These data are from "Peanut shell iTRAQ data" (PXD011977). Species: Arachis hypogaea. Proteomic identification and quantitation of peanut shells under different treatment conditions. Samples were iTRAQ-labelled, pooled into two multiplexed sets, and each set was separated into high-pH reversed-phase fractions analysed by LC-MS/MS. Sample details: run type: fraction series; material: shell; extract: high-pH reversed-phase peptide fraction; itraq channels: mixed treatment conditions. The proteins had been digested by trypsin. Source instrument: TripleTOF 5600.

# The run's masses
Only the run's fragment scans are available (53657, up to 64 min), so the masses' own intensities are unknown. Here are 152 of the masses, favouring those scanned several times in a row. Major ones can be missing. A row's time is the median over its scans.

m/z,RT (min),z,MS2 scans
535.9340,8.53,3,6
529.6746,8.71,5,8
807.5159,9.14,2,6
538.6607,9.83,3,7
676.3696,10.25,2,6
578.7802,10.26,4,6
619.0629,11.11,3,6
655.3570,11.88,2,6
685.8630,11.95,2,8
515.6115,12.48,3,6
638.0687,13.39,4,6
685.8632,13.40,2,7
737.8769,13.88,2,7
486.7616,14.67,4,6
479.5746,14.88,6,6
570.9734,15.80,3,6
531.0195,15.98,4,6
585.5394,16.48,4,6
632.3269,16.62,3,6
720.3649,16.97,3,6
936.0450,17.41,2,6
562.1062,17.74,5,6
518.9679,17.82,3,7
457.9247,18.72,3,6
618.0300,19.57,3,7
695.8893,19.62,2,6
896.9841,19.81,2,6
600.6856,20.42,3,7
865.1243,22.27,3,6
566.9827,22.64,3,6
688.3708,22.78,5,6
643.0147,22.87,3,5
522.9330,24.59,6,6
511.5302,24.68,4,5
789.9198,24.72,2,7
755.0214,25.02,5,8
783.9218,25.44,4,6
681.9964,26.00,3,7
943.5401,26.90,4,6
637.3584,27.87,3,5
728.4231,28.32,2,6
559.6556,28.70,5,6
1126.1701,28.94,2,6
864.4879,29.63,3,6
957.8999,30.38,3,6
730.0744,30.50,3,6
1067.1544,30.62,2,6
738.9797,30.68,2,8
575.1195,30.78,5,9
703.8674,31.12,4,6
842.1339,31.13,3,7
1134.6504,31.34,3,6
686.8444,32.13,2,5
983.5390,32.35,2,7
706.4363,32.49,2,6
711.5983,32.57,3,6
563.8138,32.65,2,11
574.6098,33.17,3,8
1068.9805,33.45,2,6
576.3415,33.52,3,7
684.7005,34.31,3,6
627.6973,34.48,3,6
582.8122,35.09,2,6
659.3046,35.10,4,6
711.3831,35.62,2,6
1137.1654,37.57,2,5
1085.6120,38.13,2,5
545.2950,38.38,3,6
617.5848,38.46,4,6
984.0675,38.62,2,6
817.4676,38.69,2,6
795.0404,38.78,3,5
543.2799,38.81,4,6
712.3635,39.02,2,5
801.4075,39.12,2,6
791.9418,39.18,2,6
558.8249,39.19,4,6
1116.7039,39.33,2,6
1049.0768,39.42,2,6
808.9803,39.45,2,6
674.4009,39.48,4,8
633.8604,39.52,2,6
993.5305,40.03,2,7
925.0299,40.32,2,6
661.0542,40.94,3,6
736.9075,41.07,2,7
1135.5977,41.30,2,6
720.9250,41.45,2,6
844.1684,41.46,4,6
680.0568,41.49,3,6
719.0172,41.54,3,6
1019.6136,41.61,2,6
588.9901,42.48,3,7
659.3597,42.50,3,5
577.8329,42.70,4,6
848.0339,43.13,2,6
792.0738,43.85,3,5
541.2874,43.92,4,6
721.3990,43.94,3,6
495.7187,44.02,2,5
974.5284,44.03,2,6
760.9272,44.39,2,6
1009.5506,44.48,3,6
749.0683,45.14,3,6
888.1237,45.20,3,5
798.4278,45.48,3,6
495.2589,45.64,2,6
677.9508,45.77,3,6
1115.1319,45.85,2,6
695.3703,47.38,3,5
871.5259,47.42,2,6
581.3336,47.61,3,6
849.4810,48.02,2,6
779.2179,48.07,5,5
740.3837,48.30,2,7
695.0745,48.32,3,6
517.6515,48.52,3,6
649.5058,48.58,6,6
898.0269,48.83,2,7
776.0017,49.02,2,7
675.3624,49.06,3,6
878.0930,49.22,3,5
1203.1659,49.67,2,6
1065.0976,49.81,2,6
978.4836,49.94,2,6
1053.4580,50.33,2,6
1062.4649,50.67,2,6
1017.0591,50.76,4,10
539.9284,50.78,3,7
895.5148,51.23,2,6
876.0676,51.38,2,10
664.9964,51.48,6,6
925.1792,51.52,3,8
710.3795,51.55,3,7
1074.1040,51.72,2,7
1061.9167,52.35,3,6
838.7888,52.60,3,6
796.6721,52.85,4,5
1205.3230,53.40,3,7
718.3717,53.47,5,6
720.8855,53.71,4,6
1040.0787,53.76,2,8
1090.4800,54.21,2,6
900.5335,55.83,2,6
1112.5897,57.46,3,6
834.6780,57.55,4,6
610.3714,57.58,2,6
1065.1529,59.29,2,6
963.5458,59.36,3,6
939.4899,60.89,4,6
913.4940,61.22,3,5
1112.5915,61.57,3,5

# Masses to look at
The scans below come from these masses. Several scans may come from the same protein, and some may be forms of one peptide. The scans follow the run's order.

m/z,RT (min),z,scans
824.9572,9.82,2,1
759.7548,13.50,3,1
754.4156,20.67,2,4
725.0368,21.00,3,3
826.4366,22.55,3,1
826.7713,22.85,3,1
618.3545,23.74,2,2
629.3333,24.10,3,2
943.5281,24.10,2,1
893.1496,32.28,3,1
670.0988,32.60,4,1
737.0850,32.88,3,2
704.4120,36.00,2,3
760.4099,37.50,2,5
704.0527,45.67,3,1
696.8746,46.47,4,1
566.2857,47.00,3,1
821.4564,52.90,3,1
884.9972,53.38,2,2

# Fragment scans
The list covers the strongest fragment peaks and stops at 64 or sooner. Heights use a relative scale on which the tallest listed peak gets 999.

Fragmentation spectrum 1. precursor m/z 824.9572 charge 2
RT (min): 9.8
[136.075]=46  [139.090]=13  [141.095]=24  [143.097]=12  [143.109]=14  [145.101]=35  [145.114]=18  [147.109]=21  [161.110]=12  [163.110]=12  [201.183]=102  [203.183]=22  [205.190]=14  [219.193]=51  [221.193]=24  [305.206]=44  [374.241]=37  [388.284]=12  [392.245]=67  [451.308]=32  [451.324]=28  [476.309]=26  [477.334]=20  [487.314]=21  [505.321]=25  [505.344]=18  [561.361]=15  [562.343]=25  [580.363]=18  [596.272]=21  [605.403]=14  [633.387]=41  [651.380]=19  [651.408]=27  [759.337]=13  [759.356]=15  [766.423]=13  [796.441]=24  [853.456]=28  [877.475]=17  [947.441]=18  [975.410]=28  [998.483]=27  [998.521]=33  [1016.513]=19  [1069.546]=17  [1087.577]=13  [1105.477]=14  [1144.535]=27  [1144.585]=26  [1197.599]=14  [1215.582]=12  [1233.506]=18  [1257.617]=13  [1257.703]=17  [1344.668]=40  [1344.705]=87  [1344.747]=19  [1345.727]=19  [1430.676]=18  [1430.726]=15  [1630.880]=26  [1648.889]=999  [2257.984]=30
Top candidate: [iTRAQ8plex]-SIGAYSDAEK[iTRAQ8plex]
Probability: 99%
Source protein: Large ribosomal subunit protein uL4 C-terminal domain-containing protein (Ahy_B02g059350, A0A445AGJ8)
Fragment annotation:
136.075,Imm-Y
392.245,b1
451.324,y1
477.334,a2
487.314,b2-H2O
505.321,b2
562.343,b3
580.363,y2
633.387,b4
651.408,y3
766.423,y4
796.441,b5
853.456,y5
998.521,b7
1016.513,y6
1069.546,b8
1087.577,y7
1144.585,y8

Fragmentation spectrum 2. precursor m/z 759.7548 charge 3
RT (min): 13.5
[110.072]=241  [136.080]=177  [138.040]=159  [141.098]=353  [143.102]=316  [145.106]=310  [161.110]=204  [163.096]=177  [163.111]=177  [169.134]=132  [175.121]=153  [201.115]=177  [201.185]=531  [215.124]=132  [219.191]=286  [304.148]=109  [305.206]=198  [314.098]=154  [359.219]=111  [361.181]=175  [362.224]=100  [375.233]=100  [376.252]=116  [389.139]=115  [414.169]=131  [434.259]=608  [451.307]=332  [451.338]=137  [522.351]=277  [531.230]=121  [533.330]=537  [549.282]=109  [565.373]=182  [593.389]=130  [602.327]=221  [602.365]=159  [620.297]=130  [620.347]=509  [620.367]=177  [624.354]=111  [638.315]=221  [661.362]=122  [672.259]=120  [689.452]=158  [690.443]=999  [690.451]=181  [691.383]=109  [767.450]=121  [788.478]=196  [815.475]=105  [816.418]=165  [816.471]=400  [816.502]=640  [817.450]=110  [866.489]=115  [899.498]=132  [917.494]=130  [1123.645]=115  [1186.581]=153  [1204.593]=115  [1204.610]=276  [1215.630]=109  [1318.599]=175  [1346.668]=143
Top candidate: [iTRAQ8plex]-EVSPVTN[Deamidated]DGAAAAVPAAK[iTRAQ8plex]
Probability: 95%
Source protein: Glucose-6-phosphate isomerase (Ahy_A07g033410, A0A445C981)
Fragment annotation:
434.259,b1
451.307,y1
522.351,y2
533.330,b2
593.389,y3
620.347,b3
690.443,y4
788.478,a5
816.471,b5
899.498,b6-H2O
1186.581,b9-H2O
1204.593,b9
1346.668,b11

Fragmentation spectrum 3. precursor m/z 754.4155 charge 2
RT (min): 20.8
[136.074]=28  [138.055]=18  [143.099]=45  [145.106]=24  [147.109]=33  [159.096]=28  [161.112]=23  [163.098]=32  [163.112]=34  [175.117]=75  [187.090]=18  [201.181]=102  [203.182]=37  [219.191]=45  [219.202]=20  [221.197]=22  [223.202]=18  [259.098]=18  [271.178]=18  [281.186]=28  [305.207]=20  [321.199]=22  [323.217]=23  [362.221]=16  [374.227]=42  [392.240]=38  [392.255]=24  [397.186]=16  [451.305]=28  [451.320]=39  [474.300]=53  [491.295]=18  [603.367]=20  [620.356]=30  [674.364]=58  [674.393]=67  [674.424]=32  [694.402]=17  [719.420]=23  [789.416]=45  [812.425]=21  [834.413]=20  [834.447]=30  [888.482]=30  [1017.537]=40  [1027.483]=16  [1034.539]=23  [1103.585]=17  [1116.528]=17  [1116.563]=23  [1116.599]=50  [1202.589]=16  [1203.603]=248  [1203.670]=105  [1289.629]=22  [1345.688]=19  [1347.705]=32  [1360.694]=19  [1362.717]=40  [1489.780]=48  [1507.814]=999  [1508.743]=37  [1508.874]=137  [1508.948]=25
Top candidate: [iTRAQ8plex]-SVEVDAESVIR
Probability: 99%
Source protein: ATP-dependent (S)-NAD(P)H-hydrate dehydratase (Ahy_A10g050581, A0A445B9V8)
Fragment annotation:
175.117,y1
271.178,y2-NH3
392.240,b1
474.300,y4
620.356,b3
674.393,y6
719.420,b4
789.416,y7
834.447,b5
888.482,y8
1017.537,y9
1034.539,b7
1116.599,y10

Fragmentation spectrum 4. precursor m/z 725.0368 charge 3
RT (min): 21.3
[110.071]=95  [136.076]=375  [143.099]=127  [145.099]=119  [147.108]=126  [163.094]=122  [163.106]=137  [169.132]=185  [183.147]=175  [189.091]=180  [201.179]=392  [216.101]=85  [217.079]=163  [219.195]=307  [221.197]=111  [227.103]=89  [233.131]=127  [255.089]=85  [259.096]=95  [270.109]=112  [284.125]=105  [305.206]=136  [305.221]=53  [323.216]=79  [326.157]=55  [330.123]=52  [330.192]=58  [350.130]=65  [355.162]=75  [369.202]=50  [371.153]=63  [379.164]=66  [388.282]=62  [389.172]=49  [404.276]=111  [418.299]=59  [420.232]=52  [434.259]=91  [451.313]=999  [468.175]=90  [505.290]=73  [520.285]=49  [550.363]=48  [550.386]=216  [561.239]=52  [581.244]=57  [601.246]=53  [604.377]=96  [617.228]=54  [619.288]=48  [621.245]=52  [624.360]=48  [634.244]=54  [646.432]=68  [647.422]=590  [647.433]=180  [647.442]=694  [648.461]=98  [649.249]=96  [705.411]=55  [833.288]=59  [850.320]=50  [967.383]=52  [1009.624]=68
Top candidate: SEATNYDSVYGEPIPVK[iTRAQ8plex]
Probability: 85%
Alternatives: other 15%
Source protein: Proteasome subunit alpha type (Ahy_A10g047187, A0A445B1X8)
Fragment annotation:
136.076,Imm-Y
217.079,b2
270.109,b3-H2O
350.130,internal YGE
371.153,b4-H2O
389.172,b4
451.313,y1
550.386,y2
647.442,y3
649.249,b6-NH3
850.320,b8-H2O
967.383,b9

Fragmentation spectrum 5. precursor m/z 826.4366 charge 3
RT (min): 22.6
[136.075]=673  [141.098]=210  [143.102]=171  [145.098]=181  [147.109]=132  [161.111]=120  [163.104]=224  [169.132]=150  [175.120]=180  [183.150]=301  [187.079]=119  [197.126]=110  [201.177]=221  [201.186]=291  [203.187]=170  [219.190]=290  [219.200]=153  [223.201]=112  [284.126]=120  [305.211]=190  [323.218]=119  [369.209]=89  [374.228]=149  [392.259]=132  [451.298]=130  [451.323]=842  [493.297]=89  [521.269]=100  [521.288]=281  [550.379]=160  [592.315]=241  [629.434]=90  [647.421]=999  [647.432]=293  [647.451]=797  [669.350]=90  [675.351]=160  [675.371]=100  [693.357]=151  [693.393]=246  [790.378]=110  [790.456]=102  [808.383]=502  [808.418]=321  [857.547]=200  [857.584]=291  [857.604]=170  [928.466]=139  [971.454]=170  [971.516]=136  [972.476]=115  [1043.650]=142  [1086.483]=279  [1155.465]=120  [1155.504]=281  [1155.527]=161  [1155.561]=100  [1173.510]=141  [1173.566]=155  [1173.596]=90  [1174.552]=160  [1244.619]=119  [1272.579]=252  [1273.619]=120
Relative to scan 4, this peptide measures about 304.20 Da heavier. The peaks in common include that scan's y1, y2 and y3. Shifted by that mass: that scan's b2 to 521.288.
Top candidate: [iTRAQ8plex]-SEATNYDSVYGEPIPVK[iTRAQ8plex]
Probability: 90%
Source protein: Proteasome subunit alpha type (Ahy_A10g047187, A0A445B1X8)
Fragment annotation:
136.075,Imm-Y
284.126,internal GEP
305.211,tag ion
451.323,y1
493.297,a2
521.288,b2
550.379,y2
592.315,b3
629.434,y3-H2O
647.432,y3
675.371,b4-H2O
790.378,b5-NH3
857.584,y5
1043.650,y7
1155.504,b8-NH3

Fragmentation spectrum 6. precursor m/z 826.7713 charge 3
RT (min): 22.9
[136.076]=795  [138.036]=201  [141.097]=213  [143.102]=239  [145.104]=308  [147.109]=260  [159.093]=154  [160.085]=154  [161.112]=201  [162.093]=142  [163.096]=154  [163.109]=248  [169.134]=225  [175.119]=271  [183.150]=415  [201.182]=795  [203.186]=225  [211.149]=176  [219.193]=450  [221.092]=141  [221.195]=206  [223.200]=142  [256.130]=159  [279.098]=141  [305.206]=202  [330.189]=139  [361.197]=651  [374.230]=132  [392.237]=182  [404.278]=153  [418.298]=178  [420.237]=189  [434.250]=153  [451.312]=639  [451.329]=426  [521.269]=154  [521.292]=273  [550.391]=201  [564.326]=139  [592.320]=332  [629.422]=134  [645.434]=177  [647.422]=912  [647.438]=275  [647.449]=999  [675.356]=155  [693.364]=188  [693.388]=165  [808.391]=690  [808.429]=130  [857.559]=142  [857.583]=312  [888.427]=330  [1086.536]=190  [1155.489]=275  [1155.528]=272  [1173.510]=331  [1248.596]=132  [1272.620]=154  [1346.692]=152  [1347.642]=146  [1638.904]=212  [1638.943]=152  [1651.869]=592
Against scan 5, this peptide measures about 1.00 Da heavier. Recurring here: scan 5's b2, b3, y1, y2, y3 and y5.
Top candidate: [iTRAQ8plex]-SEATN[Deamidated]YDSVYGEPIPVK[iTRAQ8plex]
Probability: 99%
Source protein: Proteasome subunit alpha type (Ahy_A10g047187, A0A445B1X8)
Fragment annotation:
136.076,Imm-Y
392.237,b1
451.312,y1
521.292,b2
550.391,y2
564.326,a3
592.320,b3
629.422,y3-H2O
647.438,y3
675.356,b4-H2O
693.364,b4
808.391,b5
857.583,y5
1155.528,b8-H2O
1173.510,b8

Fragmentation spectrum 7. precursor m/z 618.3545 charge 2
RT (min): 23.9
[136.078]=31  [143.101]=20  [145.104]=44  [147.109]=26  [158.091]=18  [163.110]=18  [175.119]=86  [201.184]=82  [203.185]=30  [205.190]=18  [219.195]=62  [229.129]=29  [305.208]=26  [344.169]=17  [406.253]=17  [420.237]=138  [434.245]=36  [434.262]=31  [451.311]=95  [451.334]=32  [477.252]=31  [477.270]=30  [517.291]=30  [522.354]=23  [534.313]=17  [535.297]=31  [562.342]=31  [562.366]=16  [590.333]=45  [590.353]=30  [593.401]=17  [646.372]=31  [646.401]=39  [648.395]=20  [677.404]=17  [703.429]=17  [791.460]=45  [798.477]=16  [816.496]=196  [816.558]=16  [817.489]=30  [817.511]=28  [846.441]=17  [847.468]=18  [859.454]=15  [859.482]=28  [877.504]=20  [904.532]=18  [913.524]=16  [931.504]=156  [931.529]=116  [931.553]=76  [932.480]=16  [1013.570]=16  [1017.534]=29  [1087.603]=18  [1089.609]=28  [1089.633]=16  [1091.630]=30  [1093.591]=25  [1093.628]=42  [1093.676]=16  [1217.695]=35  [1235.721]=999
Top candidate: [iTRAQ8plex]-DGILSSLAR
Probability: 99%
Source protein: alanine transaminase (Ahy_A02g009562, A0A445EHH3)
Fragment annotation:
158.091,y1-NH3
175.119,y1
229.129,y2-NH3
420.237,b1
477.252,b2
562.342,a3
590.353,b3
646.401,y6
703.429,b4
798.477,y8-H2O
816.496,y8
859.482,b6-H2O
877.504,b6
1235.721,precursor

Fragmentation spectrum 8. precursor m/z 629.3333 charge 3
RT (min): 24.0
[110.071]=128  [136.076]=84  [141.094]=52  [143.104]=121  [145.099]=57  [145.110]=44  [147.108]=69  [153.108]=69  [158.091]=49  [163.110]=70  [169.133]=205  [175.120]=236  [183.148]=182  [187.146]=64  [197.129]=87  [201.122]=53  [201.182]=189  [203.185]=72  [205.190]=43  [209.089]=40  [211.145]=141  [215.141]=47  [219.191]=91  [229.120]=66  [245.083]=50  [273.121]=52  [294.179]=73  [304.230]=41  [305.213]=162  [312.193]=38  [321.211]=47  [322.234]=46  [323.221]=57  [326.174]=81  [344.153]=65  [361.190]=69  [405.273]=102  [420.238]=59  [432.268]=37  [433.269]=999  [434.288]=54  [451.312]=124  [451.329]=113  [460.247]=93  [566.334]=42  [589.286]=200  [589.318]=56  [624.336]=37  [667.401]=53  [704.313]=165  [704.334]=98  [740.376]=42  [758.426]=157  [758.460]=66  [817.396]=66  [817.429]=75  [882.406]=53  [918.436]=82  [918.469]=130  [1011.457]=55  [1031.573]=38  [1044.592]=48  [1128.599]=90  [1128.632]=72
Top candidate: [iTRAQ8plex]-QPVEPLTLDEVADR
Probability: 99%
Source protein: Glucose-6-phosphate isomerase (Ahy_A07g033410, A0A445C981)
Fragment annotation:
158.091,y1-NH3
175.120,y1
273.121,y2-NH3
344.153,y3-NH3
361.190,y3
405.273,a1
433.269,b1
460.247,y4
589.286,y5
704.313,y6
758.426,b4
817.396,y7
918.469,y8
1128.599,y10

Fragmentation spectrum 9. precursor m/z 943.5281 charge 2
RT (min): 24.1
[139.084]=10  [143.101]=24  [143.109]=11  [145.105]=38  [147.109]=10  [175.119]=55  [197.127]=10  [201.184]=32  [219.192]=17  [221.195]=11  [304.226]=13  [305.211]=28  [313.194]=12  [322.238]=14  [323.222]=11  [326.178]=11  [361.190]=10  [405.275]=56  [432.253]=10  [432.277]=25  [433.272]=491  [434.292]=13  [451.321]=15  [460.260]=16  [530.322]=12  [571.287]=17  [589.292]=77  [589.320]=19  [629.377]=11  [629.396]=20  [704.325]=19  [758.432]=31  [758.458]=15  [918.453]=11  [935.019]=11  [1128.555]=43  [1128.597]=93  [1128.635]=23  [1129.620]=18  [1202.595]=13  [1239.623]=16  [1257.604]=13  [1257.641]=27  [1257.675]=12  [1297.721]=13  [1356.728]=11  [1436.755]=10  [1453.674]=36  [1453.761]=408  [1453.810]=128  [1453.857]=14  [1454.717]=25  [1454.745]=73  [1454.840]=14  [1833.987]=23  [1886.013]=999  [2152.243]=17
The same neutral mass as scan 8, at another charge and at about the same time. The peaks in common include scan 8's b1, b4, y1, y3, y5, y6, y8 and y10.
Top candidate: [iTRAQ8plex]-QPVEPLTLDEVADR
Probability: 99%
Source protein: Glucose-6-phosphate isomerase (Ahy_A07g033410, A0A445C981)
Fragment annotation:
175.119,y1
197.127,internal PV
305.211,tag ion
361.190,y3
405.275,a1
433.272,b1
460.260,y4
530.322,b2
571.287,y5-H2O
589.292,y5
629.396,b3
704.325,y6
758.432,b4
918.453,y8
1128.597,y10
1239.623,y11-H2O
1257.641,y11
1297.721,b9
1436.755,y13-NH3
1453.761,y13
1886.013,precursor

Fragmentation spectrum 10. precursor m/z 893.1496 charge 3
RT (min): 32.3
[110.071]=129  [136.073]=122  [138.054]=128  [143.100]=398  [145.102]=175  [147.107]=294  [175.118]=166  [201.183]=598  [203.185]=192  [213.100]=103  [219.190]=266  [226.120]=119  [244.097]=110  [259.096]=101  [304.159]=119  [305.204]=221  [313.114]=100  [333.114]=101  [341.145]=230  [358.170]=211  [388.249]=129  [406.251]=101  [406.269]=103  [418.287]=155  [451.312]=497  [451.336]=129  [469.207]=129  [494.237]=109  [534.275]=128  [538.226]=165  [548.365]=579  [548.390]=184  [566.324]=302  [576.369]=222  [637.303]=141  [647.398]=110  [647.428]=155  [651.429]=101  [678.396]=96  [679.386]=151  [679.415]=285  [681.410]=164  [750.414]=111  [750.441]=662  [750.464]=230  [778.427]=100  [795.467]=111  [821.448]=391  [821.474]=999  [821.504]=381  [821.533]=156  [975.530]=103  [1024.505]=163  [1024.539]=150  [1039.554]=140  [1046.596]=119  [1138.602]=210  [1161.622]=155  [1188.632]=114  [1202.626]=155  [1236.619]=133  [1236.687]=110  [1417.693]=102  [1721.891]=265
Top candidate: [iTRAQ8plex]-FNIAAPGADQSVYFPNTEK[iTRAQ8plex]
Probability: 99%
Source protein: Sucrose synthase (Ahy_A03g011257, A0A445DQ72)
Fragment annotation:
136.073,Imm-Y
226.120,internal APG
341.145,internal PGAD
451.312,y1
566.324,b2
679.415,b3
681.410,y3
750.441,b4
778.427,y4-NH3
821.474,b5
1039.554,y6
1046.596,b8
1161.622,b9
1202.626,y7

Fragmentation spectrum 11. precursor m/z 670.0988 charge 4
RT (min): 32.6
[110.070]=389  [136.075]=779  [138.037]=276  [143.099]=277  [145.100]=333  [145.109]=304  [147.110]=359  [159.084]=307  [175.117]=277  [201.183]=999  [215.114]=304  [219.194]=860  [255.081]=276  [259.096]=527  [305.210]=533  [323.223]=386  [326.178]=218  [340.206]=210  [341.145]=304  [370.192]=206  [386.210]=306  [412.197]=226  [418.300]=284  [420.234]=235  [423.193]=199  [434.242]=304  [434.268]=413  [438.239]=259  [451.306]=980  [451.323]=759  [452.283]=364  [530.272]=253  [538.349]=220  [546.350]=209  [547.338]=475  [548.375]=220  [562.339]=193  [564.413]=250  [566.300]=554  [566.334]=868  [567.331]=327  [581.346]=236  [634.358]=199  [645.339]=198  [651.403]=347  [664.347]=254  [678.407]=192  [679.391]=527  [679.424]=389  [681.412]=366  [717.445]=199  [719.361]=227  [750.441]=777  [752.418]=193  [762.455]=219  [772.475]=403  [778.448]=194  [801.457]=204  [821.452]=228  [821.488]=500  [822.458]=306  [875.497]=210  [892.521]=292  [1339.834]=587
Same neutral mass as scan 10, in a different charge state and at about the same time. Recurring here: that scan's b2, b3, b4, b5, y1 and y3.
Top candidate: [iTRAQ8plex]-FNIAAPGADQSVYFPNTEK[iTRAQ8plex]
Probability: 90%
Source protein: Sucrose synthase (Ahy_A03g011257, A0A445DQ72)
Fragment annotation:
136.075,Imm-Y
438.239,y5-NH3++
451.323,y1
452.283,b1
562.339,y2-H2O
566.334,b2
651.403,a3
679.424,b3
681.412,y3
750.441,b4
821.488,b5
875.497,y5-NH3
892.521,y5

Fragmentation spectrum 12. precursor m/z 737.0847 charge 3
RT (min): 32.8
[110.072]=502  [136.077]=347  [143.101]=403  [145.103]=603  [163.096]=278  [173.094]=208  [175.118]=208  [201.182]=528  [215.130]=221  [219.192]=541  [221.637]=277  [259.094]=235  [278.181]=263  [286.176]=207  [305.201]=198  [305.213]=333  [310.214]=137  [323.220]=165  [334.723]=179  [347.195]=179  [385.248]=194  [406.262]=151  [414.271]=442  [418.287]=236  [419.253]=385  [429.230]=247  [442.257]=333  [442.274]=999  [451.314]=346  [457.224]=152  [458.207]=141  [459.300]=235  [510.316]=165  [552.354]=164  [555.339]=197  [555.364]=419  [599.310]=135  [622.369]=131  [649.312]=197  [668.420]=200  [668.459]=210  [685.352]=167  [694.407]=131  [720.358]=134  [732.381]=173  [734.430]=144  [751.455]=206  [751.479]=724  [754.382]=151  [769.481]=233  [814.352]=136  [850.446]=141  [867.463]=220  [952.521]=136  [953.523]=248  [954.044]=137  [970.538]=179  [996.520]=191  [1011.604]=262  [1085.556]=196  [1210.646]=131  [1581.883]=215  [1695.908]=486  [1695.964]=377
Top candidate: [iTRAQ8plex]-HLLTIEIDEGRNPILAT
Probability: 99%
Source protein: D-glycerate 3-kinase (Ahy_B09g094763, A0A444XC45)
Fragment annotation:
110.072,Imm-H
173.094,y2-H2O
221.637,b1++
278.181,b2++
286.176,y3-H2O
305.213,tag ion
334.723,b3++
385.248,b4++
414.271,a1
442.274,b1
555.364,b2
751.479,b4-H2O
769.481,b4
952.521,y9-H2O
953.523,b14++
970.538,y9
1011.604,b6
1085.556,y10
1581.883,b11
1695.908,b12

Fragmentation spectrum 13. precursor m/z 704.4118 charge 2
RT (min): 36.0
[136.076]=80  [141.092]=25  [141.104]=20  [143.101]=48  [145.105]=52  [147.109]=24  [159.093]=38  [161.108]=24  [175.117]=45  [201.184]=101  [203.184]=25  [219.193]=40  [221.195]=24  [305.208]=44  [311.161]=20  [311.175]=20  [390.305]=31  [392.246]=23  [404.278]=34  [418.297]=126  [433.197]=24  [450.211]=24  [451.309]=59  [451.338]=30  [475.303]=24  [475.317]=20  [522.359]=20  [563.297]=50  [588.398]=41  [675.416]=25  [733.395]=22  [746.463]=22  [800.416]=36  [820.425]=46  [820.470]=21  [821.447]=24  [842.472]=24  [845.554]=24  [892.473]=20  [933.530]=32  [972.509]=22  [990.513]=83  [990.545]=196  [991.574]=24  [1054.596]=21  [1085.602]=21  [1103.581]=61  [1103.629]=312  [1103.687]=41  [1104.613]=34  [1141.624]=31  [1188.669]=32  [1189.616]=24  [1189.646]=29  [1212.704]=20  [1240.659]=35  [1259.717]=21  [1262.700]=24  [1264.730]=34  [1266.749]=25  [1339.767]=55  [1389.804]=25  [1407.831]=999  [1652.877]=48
Top candidate: [iTRAQ8plex]-LGLSAVIMGSR
Probability: 99%
Source protein: UspA domain-containing protein (Ahy_A03g014862, A0A445DYS8)
Fragment annotation:
175.117,y1
390.305,a1
418.297,b1
450.211,y4
475.317,b2
563.297,y5
588.398,b3
733.395,y7
746.463,b5
820.425,y8
845.554,b6
933.530,y9
990.545,y10
1407.831,precursor

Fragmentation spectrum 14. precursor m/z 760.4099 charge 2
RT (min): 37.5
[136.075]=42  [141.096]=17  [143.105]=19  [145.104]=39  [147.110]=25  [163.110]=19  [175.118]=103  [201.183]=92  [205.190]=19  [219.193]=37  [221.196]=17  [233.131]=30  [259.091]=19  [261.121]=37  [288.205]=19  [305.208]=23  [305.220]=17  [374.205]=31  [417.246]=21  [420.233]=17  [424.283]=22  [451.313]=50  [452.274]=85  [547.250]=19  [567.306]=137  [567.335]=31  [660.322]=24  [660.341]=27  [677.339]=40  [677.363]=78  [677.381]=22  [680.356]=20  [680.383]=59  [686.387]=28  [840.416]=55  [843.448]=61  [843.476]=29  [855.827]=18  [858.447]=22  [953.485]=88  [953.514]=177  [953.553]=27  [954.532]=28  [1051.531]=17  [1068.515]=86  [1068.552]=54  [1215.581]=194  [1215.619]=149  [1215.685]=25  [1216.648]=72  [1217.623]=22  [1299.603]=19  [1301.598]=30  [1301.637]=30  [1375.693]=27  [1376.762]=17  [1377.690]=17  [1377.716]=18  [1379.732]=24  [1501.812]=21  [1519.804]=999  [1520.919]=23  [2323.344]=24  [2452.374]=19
Top candidate: [iTRAQ8plex]-FDIYPYLER
Probability: 99%
Source protein: Sucrose synthase (Ahy_A03g011257, A0A445DQ72)
Fragment annotation:
136.075,Imm-Y
175.118,y1
374.205,internal IYP
417.246,y3
424.283,a1
452.274,b1
567.306,b2
660.341,y5-NH3
677.363,y5
680.383,b3
840.416,y6
843.448,b4
953.514,y7
1068.552,y8
1216.648,b7
1519.804,precursor

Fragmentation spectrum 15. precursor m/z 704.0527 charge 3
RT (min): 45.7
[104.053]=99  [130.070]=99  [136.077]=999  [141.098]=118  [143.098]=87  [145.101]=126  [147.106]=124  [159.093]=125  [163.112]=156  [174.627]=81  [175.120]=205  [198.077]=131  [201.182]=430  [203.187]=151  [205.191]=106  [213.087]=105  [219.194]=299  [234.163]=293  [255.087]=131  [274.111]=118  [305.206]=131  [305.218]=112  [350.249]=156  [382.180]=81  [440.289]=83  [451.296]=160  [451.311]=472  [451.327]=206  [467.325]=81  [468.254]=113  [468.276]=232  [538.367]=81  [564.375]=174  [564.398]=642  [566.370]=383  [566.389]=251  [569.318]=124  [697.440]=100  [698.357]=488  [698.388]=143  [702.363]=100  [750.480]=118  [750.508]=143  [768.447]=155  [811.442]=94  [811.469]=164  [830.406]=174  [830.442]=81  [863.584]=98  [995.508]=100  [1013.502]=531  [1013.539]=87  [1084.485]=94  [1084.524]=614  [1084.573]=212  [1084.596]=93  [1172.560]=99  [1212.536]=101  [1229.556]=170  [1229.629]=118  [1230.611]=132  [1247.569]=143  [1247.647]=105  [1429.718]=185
Top candidate: [iTRAQ8plex]-YTELSDAYLSVLK[iTRAQ8plex]
Probability: 99%
Source protein: CTP synthase (Ahy_A01g004014, A0A445EUK3)
Fragment annotation:
136.077,Imm-Y
440.289,a1
451.311,y1
468.276,b1
564.398,y2
569.318,b2
698.357,b3
698.388,precursor-NH3+++
750.508,y4
811.442,b4
863.584,y5
995.508,b6-H2O
1013.502,b6
1084.524,b7
1429.718,b10-H2O

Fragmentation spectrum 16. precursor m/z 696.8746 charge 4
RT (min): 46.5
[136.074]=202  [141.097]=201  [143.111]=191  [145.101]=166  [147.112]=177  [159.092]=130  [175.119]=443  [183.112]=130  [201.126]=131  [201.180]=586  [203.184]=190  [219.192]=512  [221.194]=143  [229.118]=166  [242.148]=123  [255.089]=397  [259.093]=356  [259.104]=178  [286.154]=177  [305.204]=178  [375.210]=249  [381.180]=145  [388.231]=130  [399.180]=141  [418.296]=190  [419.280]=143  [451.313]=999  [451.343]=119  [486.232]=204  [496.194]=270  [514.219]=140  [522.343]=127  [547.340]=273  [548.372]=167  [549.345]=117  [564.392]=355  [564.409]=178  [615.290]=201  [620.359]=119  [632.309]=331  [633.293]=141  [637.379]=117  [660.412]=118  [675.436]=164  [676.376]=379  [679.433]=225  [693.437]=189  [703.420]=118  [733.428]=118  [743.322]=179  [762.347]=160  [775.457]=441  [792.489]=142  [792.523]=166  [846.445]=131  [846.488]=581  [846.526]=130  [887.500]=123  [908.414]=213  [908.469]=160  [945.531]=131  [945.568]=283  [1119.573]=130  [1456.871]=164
Top candidate: [iTRAQ8plex]-SLDLSNNALSGEIPASFAELK[iTRAQ8plex]
Probability: 90%
Source protein: non-specific serine/threonine protein kinase (Ahy_B05g079759, A0A444ZAV2)
Fragment annotation:
451.313,y1
564.409,y2
620.359,b3
675.436,y3-H2O
693.437,y3
733.428,b4
1119.573,b8

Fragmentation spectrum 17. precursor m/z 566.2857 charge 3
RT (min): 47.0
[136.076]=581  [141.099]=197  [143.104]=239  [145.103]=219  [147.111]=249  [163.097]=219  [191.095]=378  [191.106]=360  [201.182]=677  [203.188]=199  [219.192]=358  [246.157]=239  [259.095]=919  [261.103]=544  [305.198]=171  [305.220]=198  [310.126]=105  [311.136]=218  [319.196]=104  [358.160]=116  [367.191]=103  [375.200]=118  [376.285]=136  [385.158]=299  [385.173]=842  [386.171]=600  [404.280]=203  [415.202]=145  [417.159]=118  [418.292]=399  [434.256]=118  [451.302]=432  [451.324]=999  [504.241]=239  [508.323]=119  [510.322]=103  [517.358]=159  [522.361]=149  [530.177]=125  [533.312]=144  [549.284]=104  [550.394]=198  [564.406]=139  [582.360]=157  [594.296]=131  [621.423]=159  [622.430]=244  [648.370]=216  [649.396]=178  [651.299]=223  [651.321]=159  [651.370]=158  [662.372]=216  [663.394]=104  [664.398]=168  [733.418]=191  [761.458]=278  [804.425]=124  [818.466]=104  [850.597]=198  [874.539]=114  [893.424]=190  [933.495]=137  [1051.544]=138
Top candidate: [iTRAQ8plex]-IDEAAELFEEAR
Probability: 90%
Source protein: Uncharacterized protein (Ahy_B03g064616, A0A444ZZY8)
Fragment annotation:
246.157,y2
375.200,y3
418.292,b1
504.241,y4
651.299,y5
662.372,b3
804.425,b5
893.424,y7
933.495,b6

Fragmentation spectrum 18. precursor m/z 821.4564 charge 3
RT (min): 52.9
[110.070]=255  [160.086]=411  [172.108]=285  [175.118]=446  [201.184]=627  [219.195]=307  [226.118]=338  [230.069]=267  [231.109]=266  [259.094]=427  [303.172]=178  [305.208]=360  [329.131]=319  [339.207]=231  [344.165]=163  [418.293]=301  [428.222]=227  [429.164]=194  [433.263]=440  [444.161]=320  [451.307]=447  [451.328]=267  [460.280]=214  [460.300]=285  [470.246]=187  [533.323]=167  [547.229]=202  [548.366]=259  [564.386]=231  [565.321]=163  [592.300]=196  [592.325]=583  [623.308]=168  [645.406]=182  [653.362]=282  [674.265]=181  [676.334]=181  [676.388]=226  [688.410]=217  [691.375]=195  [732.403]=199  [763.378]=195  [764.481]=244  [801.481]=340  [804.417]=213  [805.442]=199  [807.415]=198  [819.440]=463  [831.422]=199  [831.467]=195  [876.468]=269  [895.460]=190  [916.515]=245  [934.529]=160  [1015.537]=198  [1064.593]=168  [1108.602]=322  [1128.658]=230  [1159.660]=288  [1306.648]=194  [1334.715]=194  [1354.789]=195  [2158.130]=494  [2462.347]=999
Top candidate: [iTRAQ8plex]-QYGIARDPEVIDILDTLAR
Probability: 99%
Source protein: UspA domain-containing protein (Ahy_A07g032222, A0A445C6I5)
Fragment annotation:
175.118,y1
433.263,b1
460.280,y4
653.362,b3
688.410,y6
801.481,y7
916.515,y8
1015.537,y18++
1108.602,b7
1128.658,y10
1334.715,b9
2462.347,precursor

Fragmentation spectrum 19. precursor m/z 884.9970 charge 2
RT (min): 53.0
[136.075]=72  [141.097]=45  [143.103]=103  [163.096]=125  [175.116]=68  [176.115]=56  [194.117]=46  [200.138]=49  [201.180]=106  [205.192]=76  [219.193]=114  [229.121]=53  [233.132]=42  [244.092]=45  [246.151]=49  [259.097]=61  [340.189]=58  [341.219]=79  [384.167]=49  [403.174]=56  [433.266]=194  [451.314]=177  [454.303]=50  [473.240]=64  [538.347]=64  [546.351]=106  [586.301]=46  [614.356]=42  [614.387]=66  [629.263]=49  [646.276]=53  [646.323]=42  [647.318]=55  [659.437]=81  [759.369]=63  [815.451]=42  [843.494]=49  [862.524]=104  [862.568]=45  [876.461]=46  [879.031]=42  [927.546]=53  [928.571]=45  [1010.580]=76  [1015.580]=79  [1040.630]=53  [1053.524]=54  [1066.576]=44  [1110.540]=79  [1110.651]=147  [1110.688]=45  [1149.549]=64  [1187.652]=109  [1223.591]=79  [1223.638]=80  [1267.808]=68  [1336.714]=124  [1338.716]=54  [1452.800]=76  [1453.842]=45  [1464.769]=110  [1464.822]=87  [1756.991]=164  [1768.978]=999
Top candidate: [iTRAQ8plex]-QLLGFFIPENMR
Probability: 99%
Source protein: Nardilysin-like (Ahy_A01g004270, A0A445EVC8)
Fragment annotation:
175.116,y1
403.174,y3-NH3
433.266,b1
546.351,b2
629.263,y5-NH3
659.437,b3
759.369,y6
876.461,precursor-NH3++
1010.580,b6
1053.524,y8
1110.540,y9
1223.638,y10
1336.714,y11

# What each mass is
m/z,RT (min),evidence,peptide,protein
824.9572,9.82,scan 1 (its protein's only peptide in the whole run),[iTRAQ8plex]-SIGAYSDAEK[iTRAQ8plex],Large ribosomal subunit protein uL4 C-terminal domain-containing protein (A0A445AGJ8) (rests on one peptide)
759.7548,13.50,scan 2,[iTRAQ8plex]-EVSPVTN[Deamidated]DGAAAAVPAAK[iTRAQ8plex],Glucose-6-phosphate isomerase (A0A445C981)
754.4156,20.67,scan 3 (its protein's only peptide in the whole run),[iTRAQ8plex]-SVEVDAESVIR,ATP-dependent (S)-NAD(P)H-hydrate dehydratase (A0A445B9V8) (rests on one peptide)
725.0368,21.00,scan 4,SEATNYDSVYGEPIPVK[iTRAQ8plex],Proteasome subunit alpha type (A0A445B1X8)
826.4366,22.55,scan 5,[iTRAQ8plex]-SEATNYDSVYGEPIPVK[iTRAQ8plex],Proteasome subunit alpha type (A0A445B1X8)
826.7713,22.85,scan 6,[iTRAQ8plex]-SEATN[Deamidated]YDSVYGEPIPVK[iTRAQ8plex],Proteasome subunit alpha type (A0A445B1X8)
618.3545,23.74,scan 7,[iTRAQ8plex]-DGILSSLAR,alanine transaminase (A0A445EHH3)
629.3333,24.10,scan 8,[iTRAQ8plex]-QPVEPLTLDEVADR,Glucose-6-phosphate isomerase (A0A445C981)
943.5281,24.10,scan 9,[iTRAQ8plex]-QPVEPLTLDEVADR,Glucose-6-phosphate isomerase (A0A445C981)
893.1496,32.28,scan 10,[iTRAQ8plex]-FNIAAPGADQSVYFPNTEK[iTRAQ8plex],Sucrose synthase (A0A445DQ72)
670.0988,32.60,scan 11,[iTRAQ8plex]-FNIAAPGADQSVYFPNTEK[iTRAQ8plex],Sucrose synthase (A0A445DQ72)
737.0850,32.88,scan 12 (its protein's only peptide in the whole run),[iTRAQ8plex]-HLLTIEIDEGRNPILAT,D-glycerate 3-kinase (A0A444XC45) (rests on one peptide)
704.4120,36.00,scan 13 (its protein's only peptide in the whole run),[iTRAQ8plex]-LGLSAVIMGSR,UspA domain-containing protein (A0A445DYS8) (rests on one peptide)
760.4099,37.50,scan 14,[iTRAQ8plex]-FDIYPYLER,Sucrose synthase (A0A445DQ72)
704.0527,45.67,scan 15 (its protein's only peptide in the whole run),[iTRAQ8plex]-YTELSDAYLSVLK[iTRAQ8plex],CTP synthase (A0A445EUK3) (rests on one peptide)
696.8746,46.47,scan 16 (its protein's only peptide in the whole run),[iTRAQ8plex]-SLDLSNNALSGEIPASFAELK[iTRAQ8plex],non-specific serine/threonine protein kinase (A0A444ZAV2) (rests on one peptide)
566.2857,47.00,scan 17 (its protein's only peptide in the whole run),[iTRAQ8plex]-IDEAAELFEEAR,Uncharacterized protein (A0A444ZZY8) (rests on one peptide)
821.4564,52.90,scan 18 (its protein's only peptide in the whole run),[iTRAQ8plex]-QYGIARDPEVIDILDTLAR,UspA domain-containing protein (A0A445C6I5) (rests on one peptide)
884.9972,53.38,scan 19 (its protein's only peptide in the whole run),[iTRAQ8plex]-QLLGFFIPENMR,Nardilysin-like (A0A445EVC8) (rests on one peptide)

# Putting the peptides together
- Scans 2, 8 and 9: 2 peptides of Glucose-6-phosphate isomerase (Ahy_A07g033410, A0A445C981). These scans cover residues 58-75 and 566-579 of its 643 residues.
- Scans 10, 11 and 14: 2 peptides of Sucrose synthase (Ahy_A03g011257, A0A445DQ72). These scans cover residues 389-397 and 529-547 of its 862 residues.